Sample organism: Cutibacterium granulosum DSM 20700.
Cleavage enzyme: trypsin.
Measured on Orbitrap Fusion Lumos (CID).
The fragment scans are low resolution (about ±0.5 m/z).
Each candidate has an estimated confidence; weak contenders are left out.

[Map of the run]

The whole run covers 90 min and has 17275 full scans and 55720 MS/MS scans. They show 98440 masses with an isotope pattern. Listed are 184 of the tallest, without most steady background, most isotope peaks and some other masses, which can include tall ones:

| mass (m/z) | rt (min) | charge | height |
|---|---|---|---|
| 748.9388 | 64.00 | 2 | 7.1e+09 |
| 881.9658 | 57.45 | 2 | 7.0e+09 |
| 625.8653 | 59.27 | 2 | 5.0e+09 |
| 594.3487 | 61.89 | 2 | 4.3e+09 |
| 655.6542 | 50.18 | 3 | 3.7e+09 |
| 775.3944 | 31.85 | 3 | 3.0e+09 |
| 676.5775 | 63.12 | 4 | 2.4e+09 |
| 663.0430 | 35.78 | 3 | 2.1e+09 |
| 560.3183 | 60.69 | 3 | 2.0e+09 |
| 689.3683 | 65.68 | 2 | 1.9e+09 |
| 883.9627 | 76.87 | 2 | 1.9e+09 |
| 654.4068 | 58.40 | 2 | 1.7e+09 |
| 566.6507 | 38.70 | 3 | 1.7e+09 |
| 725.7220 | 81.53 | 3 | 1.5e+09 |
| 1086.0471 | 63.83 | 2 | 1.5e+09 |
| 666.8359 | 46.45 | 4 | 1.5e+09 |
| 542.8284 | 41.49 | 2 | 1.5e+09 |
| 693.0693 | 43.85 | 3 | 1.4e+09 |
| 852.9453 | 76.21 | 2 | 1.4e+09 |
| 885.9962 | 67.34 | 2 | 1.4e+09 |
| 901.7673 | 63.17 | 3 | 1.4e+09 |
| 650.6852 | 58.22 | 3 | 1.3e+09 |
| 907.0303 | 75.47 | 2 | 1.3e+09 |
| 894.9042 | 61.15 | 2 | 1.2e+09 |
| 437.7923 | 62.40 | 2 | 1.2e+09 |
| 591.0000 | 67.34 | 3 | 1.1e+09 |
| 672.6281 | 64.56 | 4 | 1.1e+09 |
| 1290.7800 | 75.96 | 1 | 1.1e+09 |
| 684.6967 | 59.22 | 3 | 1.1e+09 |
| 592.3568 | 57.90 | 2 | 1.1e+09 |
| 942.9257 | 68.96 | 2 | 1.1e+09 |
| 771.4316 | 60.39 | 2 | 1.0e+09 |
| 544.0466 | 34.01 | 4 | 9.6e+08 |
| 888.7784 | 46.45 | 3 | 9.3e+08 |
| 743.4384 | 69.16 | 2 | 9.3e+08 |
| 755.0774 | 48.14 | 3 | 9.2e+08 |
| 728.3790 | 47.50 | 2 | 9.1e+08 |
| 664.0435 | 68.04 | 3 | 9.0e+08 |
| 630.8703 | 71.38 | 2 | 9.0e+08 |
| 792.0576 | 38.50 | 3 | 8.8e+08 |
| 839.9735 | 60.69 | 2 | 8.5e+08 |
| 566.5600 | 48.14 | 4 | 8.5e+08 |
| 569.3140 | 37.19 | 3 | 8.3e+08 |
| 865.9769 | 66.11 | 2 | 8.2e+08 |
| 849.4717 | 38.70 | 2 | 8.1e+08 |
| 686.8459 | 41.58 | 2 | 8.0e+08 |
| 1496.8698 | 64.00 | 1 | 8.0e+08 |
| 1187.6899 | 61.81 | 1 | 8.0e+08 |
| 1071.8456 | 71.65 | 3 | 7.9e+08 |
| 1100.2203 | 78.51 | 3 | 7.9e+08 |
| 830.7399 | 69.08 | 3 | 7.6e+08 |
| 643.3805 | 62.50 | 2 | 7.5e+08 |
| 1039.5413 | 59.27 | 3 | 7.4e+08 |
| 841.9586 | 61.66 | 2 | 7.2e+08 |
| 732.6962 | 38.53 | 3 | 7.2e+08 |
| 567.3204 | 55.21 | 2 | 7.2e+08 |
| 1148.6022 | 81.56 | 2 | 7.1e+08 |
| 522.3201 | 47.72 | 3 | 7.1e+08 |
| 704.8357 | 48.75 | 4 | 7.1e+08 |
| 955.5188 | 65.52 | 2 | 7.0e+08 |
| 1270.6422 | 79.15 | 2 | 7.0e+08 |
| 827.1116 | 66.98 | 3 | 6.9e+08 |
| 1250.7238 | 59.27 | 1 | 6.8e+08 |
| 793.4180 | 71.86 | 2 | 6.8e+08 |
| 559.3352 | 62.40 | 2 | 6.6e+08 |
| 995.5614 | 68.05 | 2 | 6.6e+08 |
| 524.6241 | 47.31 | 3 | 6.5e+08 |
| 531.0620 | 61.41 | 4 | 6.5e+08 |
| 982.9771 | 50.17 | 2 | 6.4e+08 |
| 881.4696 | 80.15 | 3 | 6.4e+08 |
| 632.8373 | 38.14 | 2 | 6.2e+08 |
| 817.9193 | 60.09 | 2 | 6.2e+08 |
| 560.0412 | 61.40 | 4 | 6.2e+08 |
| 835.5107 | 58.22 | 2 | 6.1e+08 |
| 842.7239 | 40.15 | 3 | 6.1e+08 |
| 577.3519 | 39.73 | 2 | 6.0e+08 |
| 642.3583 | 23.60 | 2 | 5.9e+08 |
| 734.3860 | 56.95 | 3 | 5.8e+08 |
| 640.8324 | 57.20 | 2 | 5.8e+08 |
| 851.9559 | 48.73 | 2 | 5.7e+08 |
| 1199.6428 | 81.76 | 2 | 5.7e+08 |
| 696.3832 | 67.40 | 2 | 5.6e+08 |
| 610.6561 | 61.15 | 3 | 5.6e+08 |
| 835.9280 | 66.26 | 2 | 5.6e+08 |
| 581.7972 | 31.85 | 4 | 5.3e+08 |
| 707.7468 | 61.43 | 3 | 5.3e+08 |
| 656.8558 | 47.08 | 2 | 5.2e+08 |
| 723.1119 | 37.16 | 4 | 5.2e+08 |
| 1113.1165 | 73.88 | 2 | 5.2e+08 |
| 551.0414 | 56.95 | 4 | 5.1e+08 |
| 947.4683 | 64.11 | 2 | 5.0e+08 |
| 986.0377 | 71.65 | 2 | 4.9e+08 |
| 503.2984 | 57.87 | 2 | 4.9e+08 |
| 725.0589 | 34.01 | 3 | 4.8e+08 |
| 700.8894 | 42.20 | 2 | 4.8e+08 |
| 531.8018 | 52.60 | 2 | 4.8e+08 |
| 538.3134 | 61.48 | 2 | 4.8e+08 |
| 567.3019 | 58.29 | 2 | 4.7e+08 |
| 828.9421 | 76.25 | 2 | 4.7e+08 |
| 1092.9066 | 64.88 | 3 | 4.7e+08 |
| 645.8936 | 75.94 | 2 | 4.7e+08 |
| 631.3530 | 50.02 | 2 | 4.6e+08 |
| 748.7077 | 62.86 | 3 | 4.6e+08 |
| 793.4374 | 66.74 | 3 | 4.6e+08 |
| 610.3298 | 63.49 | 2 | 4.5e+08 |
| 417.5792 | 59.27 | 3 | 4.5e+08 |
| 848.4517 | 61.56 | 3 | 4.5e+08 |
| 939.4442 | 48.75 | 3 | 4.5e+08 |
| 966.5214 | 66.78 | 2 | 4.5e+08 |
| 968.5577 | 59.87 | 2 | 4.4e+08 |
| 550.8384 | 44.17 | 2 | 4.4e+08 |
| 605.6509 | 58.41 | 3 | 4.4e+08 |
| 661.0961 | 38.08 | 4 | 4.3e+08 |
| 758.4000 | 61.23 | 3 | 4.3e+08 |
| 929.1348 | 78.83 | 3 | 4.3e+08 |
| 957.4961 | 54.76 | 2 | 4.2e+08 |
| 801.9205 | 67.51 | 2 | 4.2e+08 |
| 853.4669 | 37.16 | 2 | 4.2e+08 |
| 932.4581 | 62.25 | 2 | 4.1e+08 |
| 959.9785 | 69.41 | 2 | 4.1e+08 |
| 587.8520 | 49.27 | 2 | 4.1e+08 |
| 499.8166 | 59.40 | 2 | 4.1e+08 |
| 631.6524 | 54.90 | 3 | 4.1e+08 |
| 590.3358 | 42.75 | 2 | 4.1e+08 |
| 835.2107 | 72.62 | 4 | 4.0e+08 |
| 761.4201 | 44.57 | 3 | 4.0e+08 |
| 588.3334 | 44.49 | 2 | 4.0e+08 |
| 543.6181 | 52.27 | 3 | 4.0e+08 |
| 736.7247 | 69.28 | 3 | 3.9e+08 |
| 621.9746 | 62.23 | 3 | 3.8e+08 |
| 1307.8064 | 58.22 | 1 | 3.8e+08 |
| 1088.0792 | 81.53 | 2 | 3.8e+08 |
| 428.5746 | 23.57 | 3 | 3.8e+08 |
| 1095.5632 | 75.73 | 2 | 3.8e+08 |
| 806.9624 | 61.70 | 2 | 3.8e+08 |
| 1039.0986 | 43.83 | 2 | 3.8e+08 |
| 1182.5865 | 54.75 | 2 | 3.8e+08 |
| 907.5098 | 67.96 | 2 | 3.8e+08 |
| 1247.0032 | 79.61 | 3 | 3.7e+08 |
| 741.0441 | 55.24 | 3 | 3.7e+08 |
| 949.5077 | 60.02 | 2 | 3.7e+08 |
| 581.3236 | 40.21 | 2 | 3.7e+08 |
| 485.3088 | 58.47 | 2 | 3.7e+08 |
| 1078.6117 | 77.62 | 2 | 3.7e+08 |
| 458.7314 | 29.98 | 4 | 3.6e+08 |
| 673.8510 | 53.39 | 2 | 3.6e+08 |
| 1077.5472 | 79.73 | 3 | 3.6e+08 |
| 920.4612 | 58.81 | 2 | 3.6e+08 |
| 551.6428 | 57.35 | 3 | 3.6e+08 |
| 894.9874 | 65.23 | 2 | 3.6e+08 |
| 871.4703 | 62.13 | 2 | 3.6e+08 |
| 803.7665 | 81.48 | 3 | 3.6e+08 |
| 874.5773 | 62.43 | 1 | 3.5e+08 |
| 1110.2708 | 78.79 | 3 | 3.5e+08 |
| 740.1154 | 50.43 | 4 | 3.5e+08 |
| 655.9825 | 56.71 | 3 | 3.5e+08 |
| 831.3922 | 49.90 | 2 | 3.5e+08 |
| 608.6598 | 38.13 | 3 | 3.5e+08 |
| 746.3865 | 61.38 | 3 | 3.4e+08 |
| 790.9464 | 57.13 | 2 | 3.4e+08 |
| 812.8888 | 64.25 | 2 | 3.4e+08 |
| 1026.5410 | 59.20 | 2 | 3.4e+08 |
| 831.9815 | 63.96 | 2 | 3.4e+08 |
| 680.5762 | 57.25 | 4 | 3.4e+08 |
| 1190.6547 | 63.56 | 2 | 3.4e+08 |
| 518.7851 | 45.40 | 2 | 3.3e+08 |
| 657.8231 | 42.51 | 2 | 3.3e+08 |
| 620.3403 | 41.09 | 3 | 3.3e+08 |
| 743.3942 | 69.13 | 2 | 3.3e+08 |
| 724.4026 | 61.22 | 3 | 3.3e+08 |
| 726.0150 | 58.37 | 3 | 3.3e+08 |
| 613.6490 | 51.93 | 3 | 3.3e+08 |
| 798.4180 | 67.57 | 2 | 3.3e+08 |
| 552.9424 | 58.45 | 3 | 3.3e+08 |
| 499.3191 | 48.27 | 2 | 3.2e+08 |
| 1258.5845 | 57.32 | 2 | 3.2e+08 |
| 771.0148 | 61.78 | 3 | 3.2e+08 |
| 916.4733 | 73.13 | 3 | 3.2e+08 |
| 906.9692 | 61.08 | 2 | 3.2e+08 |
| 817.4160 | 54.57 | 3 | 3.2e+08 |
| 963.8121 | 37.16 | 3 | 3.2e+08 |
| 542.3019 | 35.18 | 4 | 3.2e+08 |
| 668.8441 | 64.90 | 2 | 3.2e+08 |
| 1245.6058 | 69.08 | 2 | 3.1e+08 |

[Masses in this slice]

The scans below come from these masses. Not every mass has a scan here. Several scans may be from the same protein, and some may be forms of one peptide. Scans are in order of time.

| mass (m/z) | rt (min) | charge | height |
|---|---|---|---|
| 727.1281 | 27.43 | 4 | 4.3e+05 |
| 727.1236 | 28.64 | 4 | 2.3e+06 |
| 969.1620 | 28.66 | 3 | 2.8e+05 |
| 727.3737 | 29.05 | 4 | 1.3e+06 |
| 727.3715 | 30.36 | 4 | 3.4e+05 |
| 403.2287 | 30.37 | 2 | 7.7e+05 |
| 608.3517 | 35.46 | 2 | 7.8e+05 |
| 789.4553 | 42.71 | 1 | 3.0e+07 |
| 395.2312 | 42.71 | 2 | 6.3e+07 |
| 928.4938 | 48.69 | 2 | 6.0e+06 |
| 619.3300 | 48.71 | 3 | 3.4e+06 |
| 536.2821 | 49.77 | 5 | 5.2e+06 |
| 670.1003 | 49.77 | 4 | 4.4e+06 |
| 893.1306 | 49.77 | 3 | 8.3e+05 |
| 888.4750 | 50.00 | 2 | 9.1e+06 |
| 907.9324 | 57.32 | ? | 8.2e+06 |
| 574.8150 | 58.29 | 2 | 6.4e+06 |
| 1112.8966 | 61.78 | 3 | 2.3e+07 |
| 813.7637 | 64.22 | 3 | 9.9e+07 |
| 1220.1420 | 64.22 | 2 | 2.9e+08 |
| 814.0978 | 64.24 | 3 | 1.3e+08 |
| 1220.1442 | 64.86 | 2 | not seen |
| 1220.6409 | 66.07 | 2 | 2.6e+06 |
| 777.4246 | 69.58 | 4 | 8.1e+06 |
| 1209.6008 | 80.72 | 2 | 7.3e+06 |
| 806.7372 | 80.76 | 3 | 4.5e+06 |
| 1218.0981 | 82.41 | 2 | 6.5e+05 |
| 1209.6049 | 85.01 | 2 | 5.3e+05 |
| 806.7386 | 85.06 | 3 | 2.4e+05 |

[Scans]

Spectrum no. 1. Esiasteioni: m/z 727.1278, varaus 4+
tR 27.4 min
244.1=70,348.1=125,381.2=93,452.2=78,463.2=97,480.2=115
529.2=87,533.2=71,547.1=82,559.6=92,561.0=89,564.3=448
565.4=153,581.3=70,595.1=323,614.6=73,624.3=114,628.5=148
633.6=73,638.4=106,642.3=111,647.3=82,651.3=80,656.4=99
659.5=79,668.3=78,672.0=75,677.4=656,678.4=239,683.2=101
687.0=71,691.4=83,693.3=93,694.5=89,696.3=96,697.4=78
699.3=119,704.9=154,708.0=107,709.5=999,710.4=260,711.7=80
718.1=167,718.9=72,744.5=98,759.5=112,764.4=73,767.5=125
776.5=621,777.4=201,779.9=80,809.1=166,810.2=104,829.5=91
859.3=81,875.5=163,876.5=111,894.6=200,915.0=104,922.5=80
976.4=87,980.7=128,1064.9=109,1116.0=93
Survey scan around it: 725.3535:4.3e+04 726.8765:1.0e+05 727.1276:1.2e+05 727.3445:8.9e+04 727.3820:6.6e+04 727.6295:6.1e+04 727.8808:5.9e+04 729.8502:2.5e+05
Hits:
  SGVHVDATVNHAGKPVQSGSTVVLTDSDK - 0.90
From: Uncharacterized protein (H641_03515, U1FCF0)
Fragment ions: 381.2 (b4); 452.2 (a5); 480.2 (b5); 559.6 (b11^2); 595.1 (b12^2 or b6); 677.4 (b21^3); 709.5 (y14-H2O^2); 759.5 (y7-H2O); 767.5 (b8); 776.5 (b16-H2O^2); 980.7 (b10)

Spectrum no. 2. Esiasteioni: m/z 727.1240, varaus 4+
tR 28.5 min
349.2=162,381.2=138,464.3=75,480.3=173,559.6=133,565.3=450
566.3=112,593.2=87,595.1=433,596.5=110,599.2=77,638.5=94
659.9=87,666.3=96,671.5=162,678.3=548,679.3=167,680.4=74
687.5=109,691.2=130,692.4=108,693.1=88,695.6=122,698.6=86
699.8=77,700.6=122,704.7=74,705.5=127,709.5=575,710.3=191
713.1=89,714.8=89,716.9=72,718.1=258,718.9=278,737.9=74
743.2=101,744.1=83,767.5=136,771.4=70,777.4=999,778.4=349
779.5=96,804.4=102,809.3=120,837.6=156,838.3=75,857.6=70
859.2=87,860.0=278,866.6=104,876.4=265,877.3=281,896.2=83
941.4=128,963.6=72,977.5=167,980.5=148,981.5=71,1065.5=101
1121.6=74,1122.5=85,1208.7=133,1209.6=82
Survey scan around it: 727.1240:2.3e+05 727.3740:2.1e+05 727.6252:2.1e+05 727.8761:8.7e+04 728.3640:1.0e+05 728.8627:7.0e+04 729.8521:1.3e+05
The same precursor as scan 1. The peaks in common include scan 1's b4, b5 and b10.
Hits:
  SGVHVDATVNHAGKPVQSGSTVVLTDSDK - 0.99
From: Uncharacterized protein (H641_03515, U1FCF0)
Fragment ions: 349.2 (y3); 381.2 (b4); 464.3 (y4); 480.3 (b5); 565.3 (y5); 566.3 (y5 13C); 595.1 (b12^2); 666.3 (b7); 678.3 (y6); 679.3 (y6 13C); 687.5 (b14^2); 709.5 (y14-H2O^2); 771.4 (y23^3); 777.4 (y7); 778.4 (y7 13C); 866.6 (b9); 876.4 (y8); 977.5 (y9); 980.5 (b10); 981.5 (b10 13C); 1121.6 (y11); 1208.7 (y12); 1209.6 (y12 13C)

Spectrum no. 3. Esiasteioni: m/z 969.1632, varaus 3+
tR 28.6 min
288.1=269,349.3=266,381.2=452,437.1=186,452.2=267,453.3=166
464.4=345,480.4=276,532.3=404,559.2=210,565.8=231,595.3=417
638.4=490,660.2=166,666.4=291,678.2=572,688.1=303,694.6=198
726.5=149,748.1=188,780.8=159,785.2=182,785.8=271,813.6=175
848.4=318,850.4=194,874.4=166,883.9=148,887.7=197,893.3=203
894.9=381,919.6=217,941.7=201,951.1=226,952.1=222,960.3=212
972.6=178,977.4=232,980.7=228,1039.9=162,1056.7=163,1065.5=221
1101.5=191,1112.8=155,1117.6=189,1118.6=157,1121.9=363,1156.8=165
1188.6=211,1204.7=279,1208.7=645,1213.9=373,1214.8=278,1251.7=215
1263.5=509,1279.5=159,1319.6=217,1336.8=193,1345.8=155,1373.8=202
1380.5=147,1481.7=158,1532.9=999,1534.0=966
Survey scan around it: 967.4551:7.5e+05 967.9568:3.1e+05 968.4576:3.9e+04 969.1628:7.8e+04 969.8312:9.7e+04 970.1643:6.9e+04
Same neutral mass as scan 2, at another charge and at about the same time. The peaks in common include scan 2's b4, b5, b7, b10, y3, y4, y9 and y12.
Hits:
  SGVHVDATVNHAGKPVQSGSTVVLTDSDK - 0.99
From: Uncharacterized protein (H641_03515, U1FCF0)
Fragment ions: 349.3 (y3); 381.2 (b4); 464.4 (y4); 480.4 (b5); 595.3 (b6); 666.4 (b7); 678.2 (y6 or b14-H2O^2); 785.8 (b16^2); 848.4 (b9-H2O); 893.3 (b18^2); 894.9 (y18^2); 977.4 (y9); 980.7 (b10); 1065.5 (b22^2); 1117.6 (b11); 1118.6 (b11 13C); 1188.6 (b12); 1204.7 (y24-H2O^2); 1208.7 (y12); 1213.9 (y24^2); 1263.5 (y25^2); 1279.5 (b26^2); 1336.8 (y13); 1373.8 (b14); 1380.5 (b28^2); 1532.9 (y15); 1534.0 (y15 13C)

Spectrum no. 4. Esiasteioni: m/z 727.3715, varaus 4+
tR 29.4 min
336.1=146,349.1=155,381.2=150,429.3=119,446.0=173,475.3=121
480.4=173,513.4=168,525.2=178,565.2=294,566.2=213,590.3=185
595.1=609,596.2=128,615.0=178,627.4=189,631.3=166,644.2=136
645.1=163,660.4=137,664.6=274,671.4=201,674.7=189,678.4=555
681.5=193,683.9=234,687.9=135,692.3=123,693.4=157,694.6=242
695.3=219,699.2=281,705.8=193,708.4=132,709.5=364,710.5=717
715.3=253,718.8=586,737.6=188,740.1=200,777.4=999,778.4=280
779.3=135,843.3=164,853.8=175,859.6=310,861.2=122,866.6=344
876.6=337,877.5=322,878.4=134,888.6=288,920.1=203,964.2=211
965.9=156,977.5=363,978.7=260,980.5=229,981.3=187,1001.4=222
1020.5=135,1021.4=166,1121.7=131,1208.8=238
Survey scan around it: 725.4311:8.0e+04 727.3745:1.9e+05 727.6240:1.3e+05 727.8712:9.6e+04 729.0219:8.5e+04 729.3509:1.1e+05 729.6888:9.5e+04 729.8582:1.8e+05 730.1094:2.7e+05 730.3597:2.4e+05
Hits:
  SGVHVDATVNHAGKPVQSGSTVVLTDSDK at M+1 - 0.35
  SGVHVDATVN[+0.9840]HAGKPVQSGSTVVLTDSDK - 0.35
  SGVHVDATVNHAGKPVQ[+0.9840]SGSTVVLTDSDK - 0.05
From: Uncharacterized protein (H641_03515, U1FCF0), if the peptide is right
Fragment ions for the leading candidate: 349.1 (y3); 381.2 (b4); 480.4 (b5); 565.2 (y5); 595.1 (b12^2); 660.4 (y6-H2O); 678.4 (y6); 709.5 (y14-H2O^2); 710.5 (b22^3); 718.8 (y14^2); 777.4 (y7); 778.4 (y7 13C); 859.6 (y17^2); 866.6 (b9); 876.6 (y8); 977.5 (y9); 980.5 (b10); 1020.5 (y20^2); 1121.7 (y11); 1208.8 (y12)

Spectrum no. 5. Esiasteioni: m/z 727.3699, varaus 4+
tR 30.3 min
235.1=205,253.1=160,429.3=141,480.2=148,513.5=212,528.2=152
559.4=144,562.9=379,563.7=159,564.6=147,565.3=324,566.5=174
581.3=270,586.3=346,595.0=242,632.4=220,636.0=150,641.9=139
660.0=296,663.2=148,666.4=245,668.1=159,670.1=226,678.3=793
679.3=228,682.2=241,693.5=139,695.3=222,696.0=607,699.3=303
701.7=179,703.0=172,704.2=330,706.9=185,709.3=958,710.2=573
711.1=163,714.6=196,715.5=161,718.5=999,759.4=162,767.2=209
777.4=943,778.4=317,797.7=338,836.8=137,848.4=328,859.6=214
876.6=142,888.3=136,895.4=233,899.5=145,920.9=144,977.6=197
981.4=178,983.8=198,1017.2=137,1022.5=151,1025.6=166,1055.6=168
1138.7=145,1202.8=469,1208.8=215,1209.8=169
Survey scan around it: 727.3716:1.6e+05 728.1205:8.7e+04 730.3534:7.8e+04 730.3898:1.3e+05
Relative to scan 3, this peptide measures about 0.98 Da heavier. The peaks in common include that scan's b5, b7, y9, y12 and y18^2.
Hits:
  SGVHVDATVN[+0.9840]HAGKPVQSGSTVVLTDSDK - 0.60
  SGVHVDATVNHAGKPVQ[+0.9840]SGSTVVLTDSDK - 0.20
  SGVHVDATVNHAGKPVQSGSTVVLTDSDK at M+1 - 0.05
From: Uncharacterized protein (H641_03515, U1FCF0)
Fragment ions for the leading candidate: 480.2 (b5); 565.3 (y5); 666.4 (b7); 678.3 (y6); 679.3 (y6 13C); 718.5 (y14^2); 759.4 (y7-H2O); 767.2 (y15^2 or b8); 777.4 (y7); 778.4 (y7 13C); 848.4 (b9-H2O); 859.6 (y17^2); 876.6 (y8); 895.4 (y18^2); 977.6 (y9); 981.4 (b10); 1208.8 (y12); 1209.8 (y12 13C)

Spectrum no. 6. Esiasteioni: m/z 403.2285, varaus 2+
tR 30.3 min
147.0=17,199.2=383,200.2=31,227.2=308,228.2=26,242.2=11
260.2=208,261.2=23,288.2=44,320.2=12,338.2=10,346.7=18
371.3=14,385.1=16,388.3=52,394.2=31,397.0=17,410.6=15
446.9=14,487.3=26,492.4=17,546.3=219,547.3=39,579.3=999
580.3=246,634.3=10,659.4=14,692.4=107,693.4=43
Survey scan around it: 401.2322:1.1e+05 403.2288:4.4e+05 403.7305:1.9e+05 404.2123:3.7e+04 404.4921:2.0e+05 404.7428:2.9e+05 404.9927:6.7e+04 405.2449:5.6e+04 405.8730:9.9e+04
Hits:
  ILGM[+15.9949]DIK - 0.98
From: Succinate--CoA ligase [ADP-forming] subunit beta (sucC, U1FB21)
Fragment ions: 199.2 (a2); 227.2 (b2); 260.2 (y2); 394.2 (p-H2O^2); 546.3 (b5); 547.3 (b5 13C); 579.3 (y5); 580.3 (y5 13C); 659.4 (b6); 692.4 (y6); 693.4 (y6 13C)

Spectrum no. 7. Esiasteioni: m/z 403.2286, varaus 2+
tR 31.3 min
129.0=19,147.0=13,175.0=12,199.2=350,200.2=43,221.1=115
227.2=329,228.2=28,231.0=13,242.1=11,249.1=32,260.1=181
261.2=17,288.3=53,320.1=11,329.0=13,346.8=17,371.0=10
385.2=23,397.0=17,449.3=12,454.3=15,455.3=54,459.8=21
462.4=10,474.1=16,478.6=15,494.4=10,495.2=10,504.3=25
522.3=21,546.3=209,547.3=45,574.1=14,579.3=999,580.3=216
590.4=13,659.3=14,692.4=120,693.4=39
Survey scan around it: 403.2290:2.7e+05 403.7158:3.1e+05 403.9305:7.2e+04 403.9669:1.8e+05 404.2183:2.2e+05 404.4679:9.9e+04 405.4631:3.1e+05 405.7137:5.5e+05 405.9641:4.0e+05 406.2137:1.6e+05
The same precursor as scan 6. Shared peaks include scan 6's b2, b5, y2, y5 and y6.
Hits:
  ILGM[+15.9949]DIK - 0.99
From: Succinate--CoA ligase [ADP-forming] subunit beta (sucC, U1FB21)
Fragment ions: 199.2 (a2); 227.2 (b2); 260.1 (y2); 504.3 (y4-H2O); 522.3 (y4); 546.3 (b5); 547.3 (b5 13C); 579.3 (y5); 580.3 (y5 13C); 692.4 (y6); 693.4 (y6 13C)

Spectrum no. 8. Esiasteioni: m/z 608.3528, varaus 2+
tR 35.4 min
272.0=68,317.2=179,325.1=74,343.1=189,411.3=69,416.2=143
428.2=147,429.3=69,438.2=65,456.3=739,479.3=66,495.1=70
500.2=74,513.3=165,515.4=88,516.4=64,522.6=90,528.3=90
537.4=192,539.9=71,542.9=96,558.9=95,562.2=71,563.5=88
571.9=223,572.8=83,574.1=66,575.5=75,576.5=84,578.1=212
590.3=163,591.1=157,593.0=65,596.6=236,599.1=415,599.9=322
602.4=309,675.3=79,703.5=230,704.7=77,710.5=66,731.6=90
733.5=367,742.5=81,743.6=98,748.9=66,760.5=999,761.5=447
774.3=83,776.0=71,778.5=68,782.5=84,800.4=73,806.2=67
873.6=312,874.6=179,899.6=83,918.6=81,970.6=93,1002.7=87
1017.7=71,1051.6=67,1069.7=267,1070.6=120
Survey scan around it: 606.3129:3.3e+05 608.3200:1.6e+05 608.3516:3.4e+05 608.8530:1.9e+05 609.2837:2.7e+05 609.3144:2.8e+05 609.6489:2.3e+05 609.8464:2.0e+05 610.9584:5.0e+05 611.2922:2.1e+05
Hits:
  AAAELGTSVVAVK - 0.99
From: Succinate--CoA ligase [ADP-forming] subunit beta (sucC, U1FB21)
Fragment ions: 317.2 (y3); 325.1 (b4-H2O); 343.1 (b4); 416.2 (y4); 428.2 (a5); 438.2 (b5-H2O); 456.3 (b5); 495.1 (b6-H2O); 513.3 (b6); 515.4 (y5); 537.4 (y11^2); 599.1 (p-H2O^2); 602.4 (y6); 703.5 (y7); 704.7 (y7 13C); 742.5 (y8-H2O); 760.5 (y8); 761.5 (y8 13C); 782.5 (b9-H2O); 800.4 (b9); 873.6 (y9); 874.6 (y9 13C); 899.6 (b10); 970.6 (b11); 1002.7 (y10); 1051.6 (b12-H2O); 1069.7 (b12); 1070.6 (b12 13C)

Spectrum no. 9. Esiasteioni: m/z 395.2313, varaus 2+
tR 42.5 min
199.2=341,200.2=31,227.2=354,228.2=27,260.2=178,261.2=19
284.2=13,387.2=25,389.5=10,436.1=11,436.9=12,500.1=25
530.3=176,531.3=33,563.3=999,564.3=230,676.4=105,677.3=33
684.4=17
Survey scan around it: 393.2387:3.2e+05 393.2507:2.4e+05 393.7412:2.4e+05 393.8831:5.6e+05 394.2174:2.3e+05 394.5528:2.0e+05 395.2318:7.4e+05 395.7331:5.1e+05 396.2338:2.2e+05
Compared with scan 6, the neutral mass is about 15.99 Da lighter. Shared peaks include that scan's b2 and y2. Moved by the same mass: scan 6's b5 to 530.3, y5 to 563.3, y6 to 676.4.
Hits:
  ILGMDIK - 0.99
From: Succinate--CoA ligase [ADP-forming] subunit beta (sucC, U1FB21)
Fragment ions: 199.2 (a2); 227.2 (b2); 260.2 (y2); 284.2 (b3); 387.2 (a4); 530.3 (b5); 531.3 (b5 13C); 563.3 (y5); 564.3 (y5 13C); 676.4 (y6); 677.3 (y6 13C)

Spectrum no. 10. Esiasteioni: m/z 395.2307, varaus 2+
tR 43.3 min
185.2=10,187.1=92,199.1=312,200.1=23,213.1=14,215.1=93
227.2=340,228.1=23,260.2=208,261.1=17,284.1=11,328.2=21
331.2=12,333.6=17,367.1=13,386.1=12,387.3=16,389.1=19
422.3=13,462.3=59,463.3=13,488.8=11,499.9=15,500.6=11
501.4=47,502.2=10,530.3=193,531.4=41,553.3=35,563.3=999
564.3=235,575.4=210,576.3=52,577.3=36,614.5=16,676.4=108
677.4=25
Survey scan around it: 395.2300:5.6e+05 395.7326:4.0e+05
The same precursor as scan 9. Recurring here: scan 9's b2, b5, y2, y5 and y6.
Hits:
  ILGMDIK - 0.95
From: Succinate--CoA ligase [ADP-forming] subunit beta (sucC, U1FB21)
Fragment ions: 199.1 (a2); 227.2 (b2); 260.2 (y2); 530.3 (b5); 531.4 (b5 13C); 563.3 (y5); 564.3 (y5 13C); 676.4 (y6); 677.4 (y6 13C)

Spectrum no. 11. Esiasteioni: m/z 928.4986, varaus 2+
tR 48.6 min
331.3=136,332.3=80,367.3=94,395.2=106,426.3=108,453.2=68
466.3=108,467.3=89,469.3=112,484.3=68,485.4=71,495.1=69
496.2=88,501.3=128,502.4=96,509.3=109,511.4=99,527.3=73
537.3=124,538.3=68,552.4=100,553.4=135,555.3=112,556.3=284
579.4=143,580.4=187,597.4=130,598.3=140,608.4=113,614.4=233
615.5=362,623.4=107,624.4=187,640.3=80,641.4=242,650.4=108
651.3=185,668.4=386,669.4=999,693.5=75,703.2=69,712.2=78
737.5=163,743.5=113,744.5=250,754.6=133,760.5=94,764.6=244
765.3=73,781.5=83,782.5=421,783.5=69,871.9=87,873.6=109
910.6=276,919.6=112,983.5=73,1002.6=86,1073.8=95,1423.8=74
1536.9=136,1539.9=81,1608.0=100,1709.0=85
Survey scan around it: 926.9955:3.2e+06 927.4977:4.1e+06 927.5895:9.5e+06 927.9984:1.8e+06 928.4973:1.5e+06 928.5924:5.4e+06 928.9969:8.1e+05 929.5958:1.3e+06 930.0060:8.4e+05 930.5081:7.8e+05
Compared with scan 8, this peptide measures about 640.29 Da heavier. Shared peaks include scan 8's y7, y8, y9, y10 and y11^2. Moved by the same mass: that scan's b4 to 983.5 (b10 here), b10 to 1539.9 (b16 here).
Hits:
  PEQASQAAAELGTSVVAVK - 0.99
From: Succinate--CoA ligase [ADP-forming] subunit beta (sucC, U1FB21)
Fragment ions: 426.3 (b4); 485.4 (a5); 495.1 (b5-H2O); 496.2 (b5-NH3); 537.3 (y11^2); 608.4 (y13^2); 623.4 (b6-H2O); 624.4 (b6-NH3); 641.4 (b6); 703.2 (y7); 712.2 (b7); 743.5 (y8-NH3); 760.5 (y8); 765.3 (b8-H2O); 873.6 (y9); 919.6 (p-H2O^2); 983.5 (b10); 1002.6 (y10); 1073.8 (y11); 1423.8 (b15-NH3); 1539.9 (b16)

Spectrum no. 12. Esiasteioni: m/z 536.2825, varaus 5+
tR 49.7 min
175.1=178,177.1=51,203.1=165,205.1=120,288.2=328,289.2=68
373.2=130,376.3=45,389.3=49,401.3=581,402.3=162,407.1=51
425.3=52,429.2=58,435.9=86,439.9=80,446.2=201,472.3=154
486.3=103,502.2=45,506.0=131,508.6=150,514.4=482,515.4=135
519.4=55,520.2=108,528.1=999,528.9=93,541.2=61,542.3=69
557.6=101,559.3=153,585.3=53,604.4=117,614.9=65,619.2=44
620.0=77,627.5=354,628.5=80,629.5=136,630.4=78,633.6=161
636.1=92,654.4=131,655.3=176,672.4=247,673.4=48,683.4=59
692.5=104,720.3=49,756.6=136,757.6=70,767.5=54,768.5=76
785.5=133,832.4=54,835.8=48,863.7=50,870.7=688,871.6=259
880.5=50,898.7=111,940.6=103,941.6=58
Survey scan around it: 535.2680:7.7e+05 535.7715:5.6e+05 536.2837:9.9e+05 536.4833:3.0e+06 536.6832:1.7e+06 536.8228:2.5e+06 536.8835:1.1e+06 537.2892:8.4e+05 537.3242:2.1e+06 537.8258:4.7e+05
Hits:
  FGSDLLC[+57.0215]SKPDTVELHGVHIVTPR - 0.99
From: Uncharacterized protein (H641_03515, U1FCF0)
Fragment ions: 175.1 (y1); 177.1 (a2); 205.1 (b2); 373.2 (y3); 389.3 (b4-H2O); 407.1 (b4); 439.9 (y8^2); 472.3 (y4); 502.2 (b5-H2O); 508.6 (y9^2); 520.2 (b5); 557.6 (y15^3); 585.3 (y5); 880.5 (b8)

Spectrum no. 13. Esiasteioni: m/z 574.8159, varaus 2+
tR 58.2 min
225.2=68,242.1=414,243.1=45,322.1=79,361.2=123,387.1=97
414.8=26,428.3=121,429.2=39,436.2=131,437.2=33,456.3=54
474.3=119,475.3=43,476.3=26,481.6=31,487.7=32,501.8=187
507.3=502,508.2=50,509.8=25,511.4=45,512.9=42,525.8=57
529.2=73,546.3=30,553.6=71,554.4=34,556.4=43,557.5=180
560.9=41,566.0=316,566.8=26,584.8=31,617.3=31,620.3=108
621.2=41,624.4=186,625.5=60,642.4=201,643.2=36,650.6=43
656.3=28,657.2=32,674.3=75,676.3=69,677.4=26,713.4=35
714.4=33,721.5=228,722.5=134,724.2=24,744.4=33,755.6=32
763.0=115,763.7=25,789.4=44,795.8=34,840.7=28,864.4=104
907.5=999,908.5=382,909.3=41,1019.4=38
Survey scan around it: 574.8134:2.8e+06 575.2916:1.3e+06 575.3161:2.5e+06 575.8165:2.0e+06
Hits:
  LQWTIANFR - 0.99
From: Uncharacterized protein (H641_03515, U1FCF0)
Fragment ions: 225.2 (b2-NH3); 242.1 (b2); 361.2 (y6^2); 428.3 (b3); 429.2 (b3 13C); 436.2 (y3); 437.2 (y3 13C); 507.3 (y4); 508.2 (y4 13C); 529.2 (b4); 566.0 (p-H2O^2); 620.3 (y5); 621.2 (y5 13C); 624.4 (b5-H2O); 642.4 (b5); 713.4 (b6); 721.5 (y6); 722.5 (y6 13C); 907.5 (y7); 908.5 (y7 13C)

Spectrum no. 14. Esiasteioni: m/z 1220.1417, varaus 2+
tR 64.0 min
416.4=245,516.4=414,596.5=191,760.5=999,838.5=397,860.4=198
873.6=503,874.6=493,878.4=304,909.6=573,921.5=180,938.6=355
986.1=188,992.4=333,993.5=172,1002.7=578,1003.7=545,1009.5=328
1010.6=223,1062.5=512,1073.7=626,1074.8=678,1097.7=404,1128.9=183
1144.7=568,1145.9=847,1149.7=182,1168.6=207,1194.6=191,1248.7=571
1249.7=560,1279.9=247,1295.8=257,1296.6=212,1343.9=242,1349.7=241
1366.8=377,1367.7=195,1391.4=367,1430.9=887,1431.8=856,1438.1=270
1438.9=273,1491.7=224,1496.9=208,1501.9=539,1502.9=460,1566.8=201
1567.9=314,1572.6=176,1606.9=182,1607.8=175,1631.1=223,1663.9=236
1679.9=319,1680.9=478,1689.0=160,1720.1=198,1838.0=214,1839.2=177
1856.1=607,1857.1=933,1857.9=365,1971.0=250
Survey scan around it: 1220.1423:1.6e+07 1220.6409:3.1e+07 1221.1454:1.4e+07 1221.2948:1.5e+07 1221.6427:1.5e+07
Against scan 11, the neutral mass is about 583.29 Da heavier. The peaks in common include scan 11's y8, y9, y10 and y11. Moved by the same mass: scan 11's b4 to 1009.5 (b10 here), b7 to 1295.8 (b13 here), b10 to 1566.8 (b16 here).
Hits:
  GIVAENPEQASQAAAELGTSVVAVK - 0.90
From: Succinate--CoA ligase [ADP-forming] subunit beta (sucC, U1FB21)
Fragment ions: 416.4 (y4); 760.5 (y8); 873.6 (y9); 921.5 (b9-NH3); 938.6 (b9); 1002.7 (y10); 1009.5 (b10); 1010.6 (b10 13C); 1073.7 (y11); 1144.7 (y12); 1295.8 (b13); 1296.6 (b13 13C); 1343.9 (y14); 1349.7 (b14-NH3); 1366.8 (b14); 1367.7 (b14 13C); 1430.9 (y15); 1431.8 (y15 13C); 1501.9 (y16); 1502.9 (y16 13C); 1566.8 (b16); 1679.9 (b17); 1838.0 (b19 or y19-H2O); 1856.1 (y19)

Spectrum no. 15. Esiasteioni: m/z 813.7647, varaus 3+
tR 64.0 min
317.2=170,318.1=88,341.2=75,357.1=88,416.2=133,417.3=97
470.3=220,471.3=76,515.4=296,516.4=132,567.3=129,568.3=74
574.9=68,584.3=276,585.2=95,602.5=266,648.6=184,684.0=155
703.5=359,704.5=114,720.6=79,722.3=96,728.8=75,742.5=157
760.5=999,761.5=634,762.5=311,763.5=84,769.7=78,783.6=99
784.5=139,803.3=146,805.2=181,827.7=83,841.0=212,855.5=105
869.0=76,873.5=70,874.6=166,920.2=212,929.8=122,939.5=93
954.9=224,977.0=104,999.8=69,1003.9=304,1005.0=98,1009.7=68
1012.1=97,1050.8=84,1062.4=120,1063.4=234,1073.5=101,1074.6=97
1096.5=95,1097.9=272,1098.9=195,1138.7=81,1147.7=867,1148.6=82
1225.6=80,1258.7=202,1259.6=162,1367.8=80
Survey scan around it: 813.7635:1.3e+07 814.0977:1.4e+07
Same neutral mass as scan 14, in a different charge state and at about the same time. The peaks in common include that scan's b10, y4, y8 and y9.
Hits:
  GIVAENPEQASQAAAELGTSVVAVK - 0.99
From: Succinate--CoA ligase [ADP-forming] subunit beta (sucC, U1FB21)
Fragment ions: 317.2 (y3); 341.2 (b4); 416.2 (y4); 470.3 (b5); 471.3 (b5 13C); 515.4 (y5); 516.4 (y5 13C); 567.3 (b6-NH3); 584.3 (b6); 585.2 (b6 13C); 602.5 (y6); 648.6 (b13^2); 684.0 (b14^2); 703.5 (y7); 704.5 (y7 13C); 742.5 (y8-H2O or y16-H2O^2); 760.5 (y8); 761.5 (y8 13C); 869.0 (b18^2); 873.5 (y9); 1009.7 (b10); 1062.4 (b22^2); 1096.5 (b11); 1097.9 (b23^2)

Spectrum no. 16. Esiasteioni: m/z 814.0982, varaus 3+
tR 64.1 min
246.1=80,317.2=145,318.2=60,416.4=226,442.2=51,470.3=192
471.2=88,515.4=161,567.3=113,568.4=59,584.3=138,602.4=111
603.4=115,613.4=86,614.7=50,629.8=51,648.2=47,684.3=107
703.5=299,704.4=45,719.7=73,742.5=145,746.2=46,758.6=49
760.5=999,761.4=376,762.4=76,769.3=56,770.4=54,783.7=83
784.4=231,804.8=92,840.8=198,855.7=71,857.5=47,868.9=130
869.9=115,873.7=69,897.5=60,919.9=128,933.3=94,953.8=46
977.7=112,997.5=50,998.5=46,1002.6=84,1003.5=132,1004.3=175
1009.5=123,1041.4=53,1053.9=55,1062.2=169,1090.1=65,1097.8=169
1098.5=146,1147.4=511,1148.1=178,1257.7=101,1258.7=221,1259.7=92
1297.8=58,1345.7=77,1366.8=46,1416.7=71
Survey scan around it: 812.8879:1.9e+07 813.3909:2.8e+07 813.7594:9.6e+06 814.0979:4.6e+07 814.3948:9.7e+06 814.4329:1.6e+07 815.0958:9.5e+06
Hits:
  GIVAENPEQASQAAAELGTSVVAVK at M+1 - 0.90
  GIVAENPEQASQ[+0.9840]AAAELGTSVVAVK - 0.05
A deamidated peptide is hard to tell from a heavier isotope of the unmodified one.
From: Succinate--CoA ligase [ADP-forming] subunit beta (sucC, U1FB21)
Fragment ions for the leading candidate: 246.1 (y2); 317.2 (y3); 416.4 (y4); 470.3 (b5); 515.4 (y5); 567.3 (b6-NH3); 584.3 (b6); 602.4 (y6); 684.3 (b14^2); 703.5 (y7); 704.4 (y7 13C); 742.5 (y8-H2O or y16-H2O^2); 760.5 (y8); 761.4 (y8 13C); 840.8 (b17^2); 868.9 (b18^2); 873.7 (y9); 1002.6 (y10); 1003.5 (b21-H2O^2); 1009.5 (b10); 1062.2 (b22^2); 1097.8 (b23^2); 1147.4 (b24^2); 1366.8 (b14)

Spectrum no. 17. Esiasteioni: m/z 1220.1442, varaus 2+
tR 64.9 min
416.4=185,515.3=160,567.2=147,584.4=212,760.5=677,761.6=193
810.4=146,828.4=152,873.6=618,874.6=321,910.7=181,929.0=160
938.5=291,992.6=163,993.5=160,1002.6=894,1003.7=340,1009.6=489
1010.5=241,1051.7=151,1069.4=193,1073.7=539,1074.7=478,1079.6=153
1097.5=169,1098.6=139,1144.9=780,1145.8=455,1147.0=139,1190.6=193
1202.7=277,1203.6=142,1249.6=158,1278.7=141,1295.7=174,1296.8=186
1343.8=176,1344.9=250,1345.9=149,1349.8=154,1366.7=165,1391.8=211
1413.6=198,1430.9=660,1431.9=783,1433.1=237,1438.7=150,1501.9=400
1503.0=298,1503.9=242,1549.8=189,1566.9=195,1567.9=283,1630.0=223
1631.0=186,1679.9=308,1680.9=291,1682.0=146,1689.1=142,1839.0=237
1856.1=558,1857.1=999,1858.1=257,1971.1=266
The same neutral mass as scan 15, at another charge. The peaks in common include that scan's b6, b10, y4, y5, y8 and y9.
Hits:
  GIVAENPEQASQAAAELGTSVVAVK - 0.99
From: Succinate--CoA ligase [ADP-forming] subunit beta (sucC, U1FB21)
Fragment ions: 416.4 (y4); 515.3 (y5); 567.2 (b6-NH3); 584.4 (b6); 760.5 (y8); 761.6 (y8 13C); 810.4 (b8); 873.6 (y9); 874.6 (y9 13C); 938.5 (b9); 992.6 (b10-NH3); 1002.6 (y10); 1003.7 (y10 13C); 1009.6 (b10); 1010.5 (b10 13C); 1073.7 (y11); 1079.6 (b11-NH3); 1144.9 (y12); 1145.8 (y12 13C); 1278.7 (b13-NH3); 1295.7 (b13); 1343.8 (y14); 1349.8 (b14-NH3); 1366.7 (b14); 1430.9 (y15); 1501.9 (y16); 1503.0 (y16 13C); 1549.8 (b16-NH3); 1566.9 (b16); 1630.0 (y17); 1631.0 (y17 13C); 1679.9 (b17); 1680.9 (b17 13C); 1839.0 (y19-NH3); 1856.1 (y19)

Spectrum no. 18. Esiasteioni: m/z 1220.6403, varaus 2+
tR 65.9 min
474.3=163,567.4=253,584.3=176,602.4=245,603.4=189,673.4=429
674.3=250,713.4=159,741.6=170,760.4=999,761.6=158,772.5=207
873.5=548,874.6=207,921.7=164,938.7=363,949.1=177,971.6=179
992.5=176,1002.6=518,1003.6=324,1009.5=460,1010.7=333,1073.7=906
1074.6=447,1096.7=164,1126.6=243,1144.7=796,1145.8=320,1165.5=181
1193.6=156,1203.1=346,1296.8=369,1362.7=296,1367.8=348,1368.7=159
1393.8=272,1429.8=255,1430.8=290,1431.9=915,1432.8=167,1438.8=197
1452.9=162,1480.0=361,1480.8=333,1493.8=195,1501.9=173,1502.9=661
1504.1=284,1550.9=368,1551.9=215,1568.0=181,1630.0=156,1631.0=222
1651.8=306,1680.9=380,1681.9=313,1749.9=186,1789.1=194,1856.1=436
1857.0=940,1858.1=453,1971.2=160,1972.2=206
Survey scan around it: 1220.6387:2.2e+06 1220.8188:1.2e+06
Relative to scan 17, the neutral mass is about 0.99 Da heavier. The peaks in common include scan 17's b6, b9, b10, y8, y9, y10, y11 and y12.
Hits:
  GIVAENPEQASQ[+0.9840]AAAELGTSVVAVK - 0.95
From: Succinate--CoA ligase [ADP-forming] subunit beta (sucC, U1FB21)
Fragment ions: 567.4 (b6-NH3); 584.3 (b6); 602.4 (y6); 673.4 (y14^2); 760.4 (y8); 761.6 (y8 13C); 873.5 (y9); 874.6 (y9 13C); 921.7 (b9-NH3); 938.7 (b9); 992.5 (b10-NH3); 1002.6 (y10); 1003.6 (y10 13C); 1009.5 (b10); 1010.7 (b10 13C); 1073.7 (y11); 1074.6 (y11 13C); 1096.7 (b11); 1126.6 (y12-H2O or y23-H2O^2); 1144.7 (y12); 1145.8 (y12 13C); 1296.8 (b13); 1367.8 (b14); 1368.7 (b14 13C); 1431.9 (y15); 1432.8 (y15 13C); 1438.8 (b15); 1502.9 (y16); 1504.1 (y16 13C); 1568.0 (b16); 1631.0 (y17); 1680.9 (b17); 1681.9 (b17 13C); 1857.0 (y19); 1858.1 (y19 13C); 1971.2 (y20); 1972.2 (y20 13C)

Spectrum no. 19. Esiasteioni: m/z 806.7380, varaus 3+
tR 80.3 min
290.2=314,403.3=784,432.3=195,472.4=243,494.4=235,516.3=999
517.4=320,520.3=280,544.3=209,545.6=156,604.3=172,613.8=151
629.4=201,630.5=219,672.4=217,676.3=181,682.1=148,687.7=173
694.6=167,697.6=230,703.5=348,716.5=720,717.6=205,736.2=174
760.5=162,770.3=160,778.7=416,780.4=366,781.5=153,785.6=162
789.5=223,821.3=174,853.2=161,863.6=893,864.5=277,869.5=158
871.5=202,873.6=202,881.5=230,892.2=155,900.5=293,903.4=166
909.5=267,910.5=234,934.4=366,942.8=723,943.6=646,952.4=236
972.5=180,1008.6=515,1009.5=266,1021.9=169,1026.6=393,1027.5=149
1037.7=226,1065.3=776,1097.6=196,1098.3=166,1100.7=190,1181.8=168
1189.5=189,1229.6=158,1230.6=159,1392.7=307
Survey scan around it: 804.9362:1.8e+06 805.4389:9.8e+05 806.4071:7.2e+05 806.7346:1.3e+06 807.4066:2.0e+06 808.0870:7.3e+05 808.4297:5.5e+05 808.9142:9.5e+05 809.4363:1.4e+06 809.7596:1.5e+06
Hits:
  VMIAEGADIAEEYYFSILLDR - 0.99
From: Succinate--CoA ligase [ADP-forming] subunit beta (sucC, U1FB21)
Fragment ions: 290.2 (y2); 403.3 (y3); 432.3 (y7^2); 516.3 (y4); 517.4 (y4 13C); 544.3 (b5); 629.4 (y5); 672.4 (b7); 716.5 (y6); 717.6 (y6 13C); 778.7 (b14^2); 863.6 (y7); 864.5 (y7 13C); 900.5 (b9); 909.5 (y15^2); 1008.6 (b18^2); 1026.6 (y8); 1027.5 (y8 13C); 1065.3 (b19^2); 1100.7 (b11); 1189.5 (y9); 1229.6 (b12); 1392.7 (b13)

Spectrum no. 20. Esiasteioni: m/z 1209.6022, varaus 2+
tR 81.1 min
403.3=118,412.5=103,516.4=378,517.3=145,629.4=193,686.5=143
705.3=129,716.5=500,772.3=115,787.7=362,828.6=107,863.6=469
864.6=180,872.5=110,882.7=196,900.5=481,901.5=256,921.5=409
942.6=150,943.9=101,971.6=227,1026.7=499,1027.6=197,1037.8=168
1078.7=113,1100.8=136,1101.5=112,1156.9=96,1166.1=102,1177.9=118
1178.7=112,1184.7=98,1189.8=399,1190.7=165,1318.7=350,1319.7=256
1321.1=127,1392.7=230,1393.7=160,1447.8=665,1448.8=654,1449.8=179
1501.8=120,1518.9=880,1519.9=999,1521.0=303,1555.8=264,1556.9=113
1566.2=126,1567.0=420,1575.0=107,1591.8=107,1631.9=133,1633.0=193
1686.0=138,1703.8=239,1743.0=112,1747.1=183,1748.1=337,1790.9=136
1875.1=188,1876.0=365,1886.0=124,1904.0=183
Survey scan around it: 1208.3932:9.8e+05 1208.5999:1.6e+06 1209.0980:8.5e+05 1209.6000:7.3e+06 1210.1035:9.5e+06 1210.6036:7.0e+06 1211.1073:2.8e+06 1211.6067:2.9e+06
Same neutral mass as scan 19, in a different charge state. Shared peaks include that scan's b13, y3, y4, y5, y6, y7, y8 and y9.
Hits:
  VMIAEGADIAEEYYFSILLDR - 0.99
From: Succinate--CoA ligase [ADP-forming] subunit beta (sucC, U1FB21)
Fragment ions: 403.3 (y3); 516.4 (y4); 517.3 (y4 13C); 629.4 (y5); 716.5 (y6); 787.7 (b8); 863.6 (y7); 864.6 (y7 13C); 872.5 (a9); 882.7 (b9-H2O); 900.5 (b9); 901.5 (b9 13C); 971.6 (b10); 1026.7 (y8); 1027.6 (y8 13C); 1189.8 (y9); 1190.7 (y9 13C); 1318.7 (y10); 1319.7 (y10 13C); 1392.7 (b13); 1393.7 (b13 13C); 1447.8 (y11); 1448.8 (y11 13C); 1501.8 (y12-NH3); 1518.9 (y12); 1519.9 (y12 13C); 1555.8 (b14); 1556.9 (b14 13C); 1631.9 (y13); 1747.1 (y14); 1875.1 (y16)

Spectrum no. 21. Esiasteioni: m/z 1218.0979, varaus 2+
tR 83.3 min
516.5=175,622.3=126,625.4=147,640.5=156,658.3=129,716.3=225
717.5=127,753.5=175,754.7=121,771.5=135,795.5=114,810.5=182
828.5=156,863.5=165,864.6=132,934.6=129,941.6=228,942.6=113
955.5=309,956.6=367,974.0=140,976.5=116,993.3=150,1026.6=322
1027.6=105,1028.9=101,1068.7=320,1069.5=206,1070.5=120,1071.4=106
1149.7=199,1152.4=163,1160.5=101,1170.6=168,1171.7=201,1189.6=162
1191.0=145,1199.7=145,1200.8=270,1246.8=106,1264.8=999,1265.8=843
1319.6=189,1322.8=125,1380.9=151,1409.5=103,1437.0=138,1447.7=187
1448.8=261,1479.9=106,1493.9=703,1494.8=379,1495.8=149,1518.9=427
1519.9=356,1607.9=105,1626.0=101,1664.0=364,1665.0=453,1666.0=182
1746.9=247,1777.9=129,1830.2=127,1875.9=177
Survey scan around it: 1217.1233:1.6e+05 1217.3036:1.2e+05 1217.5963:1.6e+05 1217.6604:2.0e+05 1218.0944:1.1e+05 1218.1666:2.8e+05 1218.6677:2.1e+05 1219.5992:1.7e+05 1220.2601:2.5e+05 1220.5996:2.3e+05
Hits:
  VM[+15.9949]IAEGADIAEEYYFSILLDR at M+1 - 0.80
From: Succinate--CoA ligase [ADP-forming] subunit beta (sucC, U1FB21), if the peptide is right
Fragment ions: 516.5 (y4); 716.3 (y6); 717.5 (y6 13C); 863.5 (y7); 1026.6 (y8); 1027.6 (y8 13C); 1171.7 (y9-H2O); 1189.6 (y9); 1447.7 (y11); 1518.9 (y12); 1519.9 (y12 13C); 1746.9 (y14)

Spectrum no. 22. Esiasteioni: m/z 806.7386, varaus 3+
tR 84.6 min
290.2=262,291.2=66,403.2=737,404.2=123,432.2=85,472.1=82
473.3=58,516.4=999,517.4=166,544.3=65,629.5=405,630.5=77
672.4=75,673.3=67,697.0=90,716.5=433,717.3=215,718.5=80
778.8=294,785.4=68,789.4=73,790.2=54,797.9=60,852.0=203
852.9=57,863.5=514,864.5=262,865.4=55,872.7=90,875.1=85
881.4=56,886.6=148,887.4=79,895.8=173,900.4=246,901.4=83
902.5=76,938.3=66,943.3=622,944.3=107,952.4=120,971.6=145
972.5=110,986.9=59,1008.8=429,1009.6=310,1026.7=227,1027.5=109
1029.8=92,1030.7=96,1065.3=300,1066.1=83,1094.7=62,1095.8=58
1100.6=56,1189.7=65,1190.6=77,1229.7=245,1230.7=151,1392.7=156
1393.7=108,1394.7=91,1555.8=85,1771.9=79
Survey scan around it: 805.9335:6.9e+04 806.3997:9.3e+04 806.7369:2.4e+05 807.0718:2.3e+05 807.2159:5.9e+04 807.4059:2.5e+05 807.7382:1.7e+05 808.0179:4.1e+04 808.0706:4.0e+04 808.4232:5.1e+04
The same precursor as scan 19, but 4 min later. Recurring here: that scan's y2, y3, y4, y5, y6, y7, y8 and y9.
Hits:
  VMIAEGADIAEEYYFSILLDR - 0.99
From: Succinate--CoA ligase [ADP-forming] subunit beta (sucC, U1FB21)
Fragment ions: 290.2 (y2); 403.2 (y3); 404.2 (y3 13C); 516.4 (y4); 517.4 (y4 13C); 544.3 (b5); 629.5 (y5); 630.5 (y5 13C); 672.4 (b7); 697.0 (b13^2); 716.5 (y6); 717.3 (y6 13C); 778.8 (b14^2); 852.0 (b15^2); 863.5 (y7); 864.5 (y7 13C); 886.6 (b16-H2O^2); 895.8 (b16^2); 900.4 (b9); 901.4 (b9 13C); 938.3 (y16^2); 943.3 (b17-H2O^2); 952.4 (b17^2); 971.6 (b10); 972.5 (b10 13C); 1008.8 (b18^2); 1009.6 (y8-NH3); 1026.7 (y8); 1027.5 (y8 13C); 1065.3 (b19^2); 1094.7 (y19^2); 1100.6 (b11); 1189.7 (y9); 1229.7 (b12); 1230.7 (b12 13C); 1392.7 (b13); 1393.7 (b13 13C); 1555.8 (b14); 1771.9 (b16-H2O)

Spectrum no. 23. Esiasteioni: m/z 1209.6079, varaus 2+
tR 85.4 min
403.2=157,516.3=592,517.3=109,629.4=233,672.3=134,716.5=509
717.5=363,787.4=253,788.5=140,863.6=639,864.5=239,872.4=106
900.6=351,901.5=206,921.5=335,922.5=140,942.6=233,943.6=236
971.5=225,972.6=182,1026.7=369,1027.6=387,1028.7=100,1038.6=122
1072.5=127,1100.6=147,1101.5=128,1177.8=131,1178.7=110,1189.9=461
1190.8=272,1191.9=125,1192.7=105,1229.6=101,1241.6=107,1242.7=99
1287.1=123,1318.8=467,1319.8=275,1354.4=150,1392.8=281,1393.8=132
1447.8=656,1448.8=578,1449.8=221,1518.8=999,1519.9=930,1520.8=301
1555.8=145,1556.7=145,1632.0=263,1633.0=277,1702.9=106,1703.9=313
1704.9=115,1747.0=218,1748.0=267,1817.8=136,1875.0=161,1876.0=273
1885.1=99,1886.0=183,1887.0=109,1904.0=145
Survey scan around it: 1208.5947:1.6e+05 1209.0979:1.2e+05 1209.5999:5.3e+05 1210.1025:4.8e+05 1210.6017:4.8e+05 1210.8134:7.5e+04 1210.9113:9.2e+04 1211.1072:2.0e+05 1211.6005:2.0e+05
Same neutral mass as scan 22, in a different charge state. The peaks in common include that scan's b14, y3, y4, y5, y6, y7, y8 and y9.
Hits:
  VMIAEGADIAEEYYFSILLDR - 0.90
From: Succinate--CoA ligase [ADP-forming] subunit beta (sucC, U1FB21)
Fragment ions: 403.2 (y3); 516.3 (y4); 517.3 (y4 13C); 629.4 (y5); 672.3 (b7); 716.5 (y6); 787.4 (b8); 788.5 (b8 13C); 863.6 (y7); 864.5 (y7 13C); 900.6 (b9); 901.5 (b9 13C); 943.6 (a10); 971.5 (b10); 1026.7 (y8); 1100.6 (b11); 1101.5 (b11 13C); 1189.9 (y9); 1190.8 (y9 13C); 1229.6 (b12); 1318.8 (y10); 1319.8 (y10 13C); 1392.8 (b13); 1393.8 (b13 13C); 1447.8 (y11); 1448.8 (y11 13C); 1518.8 (y12); 1519.9 (y12 13C); 1555.8 (b14); 1556.7 (b14 13C); 1632.0 (y13); 1633.0 (y13 13C); 1702.9 (b15); 1747.0 (y14); 1748.0 (y14 13C); 1875.0 (y16)

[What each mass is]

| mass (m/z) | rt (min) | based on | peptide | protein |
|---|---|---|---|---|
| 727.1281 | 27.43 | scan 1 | SGVHVDATVNHAGKPVQSGSTVVLTDSDK | Uncharacterized protein (U1FCF0) |
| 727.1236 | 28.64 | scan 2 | SGVHVDATVNHAGKPVQSGSTVVLTDSDK | Uncharacterized protein (U1FCF0) |
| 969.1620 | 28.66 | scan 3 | SGVHVDATVNHAGKPVQSGSTVVLTDSDK | Uncharacterized protein (U1FCF0) |
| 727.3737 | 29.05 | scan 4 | SGVHVDATVNHAGKPVQSGSTVVLTDSDK at M+1 (only a guess) | Uncharacterized protein (U1FCF0), if the peptide is right |
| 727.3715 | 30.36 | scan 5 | SGVHVDATVN[+0.9840]HAGKPVQSGSTVVLTDSDK (modification uncertain) | Uncharacterized protein (U1FCF0) |
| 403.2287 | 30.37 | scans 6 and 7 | ILGM[+15.9949]DIK | sucC |
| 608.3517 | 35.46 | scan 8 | AAAELGTSVVAVK | sucC |
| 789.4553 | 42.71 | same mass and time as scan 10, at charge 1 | ILGMDIK | sucC |
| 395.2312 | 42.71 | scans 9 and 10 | ILGMDIK | sucC |
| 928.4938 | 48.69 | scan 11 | PEQASQAAAELGTSVVAVK | sucC |
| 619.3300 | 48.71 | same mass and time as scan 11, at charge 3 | PEQASQAAAELGTSVVAVK | sucC |
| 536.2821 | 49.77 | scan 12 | FGSDLLC[+57.0215]SKPDTVELHGVHIVTPR | Uncharacterized protein (U1FCF0) |
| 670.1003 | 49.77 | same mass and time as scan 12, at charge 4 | FGSDLLC[+57.0215]SKPDTVELHGVHIVTPR | Uncharacterized protein (U1FCF0) |
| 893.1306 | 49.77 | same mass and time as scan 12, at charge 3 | FGSDLLC[+57.0215]SKPDTVELHGVHIVTPR | Uncharacterized protein (U1FCF0) |
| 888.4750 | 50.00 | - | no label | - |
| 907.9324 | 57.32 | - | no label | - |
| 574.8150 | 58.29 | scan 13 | LQWTIANFR | Uncharacterized protein (U1FCF0) |
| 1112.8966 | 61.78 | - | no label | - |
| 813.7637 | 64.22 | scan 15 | GIVAENPEQASQAAAELGTSVVAVK | sucC |
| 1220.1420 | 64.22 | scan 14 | GIVAENPEQASQAAAELGTSVVAVK | sucC |
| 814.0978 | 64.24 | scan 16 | GIVAENPEQASQAAAELGTSVVAVK at M+1 | sucC |
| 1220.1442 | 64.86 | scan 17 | GIVAENPEQASQAAAELGTSVVAVK | sucC |
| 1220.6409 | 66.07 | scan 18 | GIVAENPEQASQ[+0.9840]AAAELGTSVVAVK | sucC |
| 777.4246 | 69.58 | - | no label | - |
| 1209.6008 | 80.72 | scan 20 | VMIAEGADIAEEYYFSILLDR | sucC |
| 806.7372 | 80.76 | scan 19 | VMIAEGADIAEEYYFSILLDR | sucC |
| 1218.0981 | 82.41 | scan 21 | VM[+15.9949]IAEGADIAEEYYFSILLDR at M+1 (uncertain) | sucC, if the peptide is right |
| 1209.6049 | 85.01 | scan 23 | VMIAEGADIAEEYYFSILLDR | sucC |
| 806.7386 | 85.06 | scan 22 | VMIAEGADIAEEYYFSILLDR | sucC |

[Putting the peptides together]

- Scans 1, 2, 3, 5, 12 and 13: 3 peptides of Uncharacterized protein (H641_03515, U1FCF0). These scans cover residues 55-83, 100-108 and 158-181 of its 183 residues. Scan 4 may belong here too.
- Scans 6, 7, 8, 9, 10, 11, 14, 15, 16, 17, 18, 19, 20, 22 and 23: 5 peptides of Succinate--CoA ligase [ADP-forming] subunit beta (sucC, U1FB21). These scans cover residues 22-46, 76-82 and 89-109 of its 391 residues. Scan 21 may belong here too.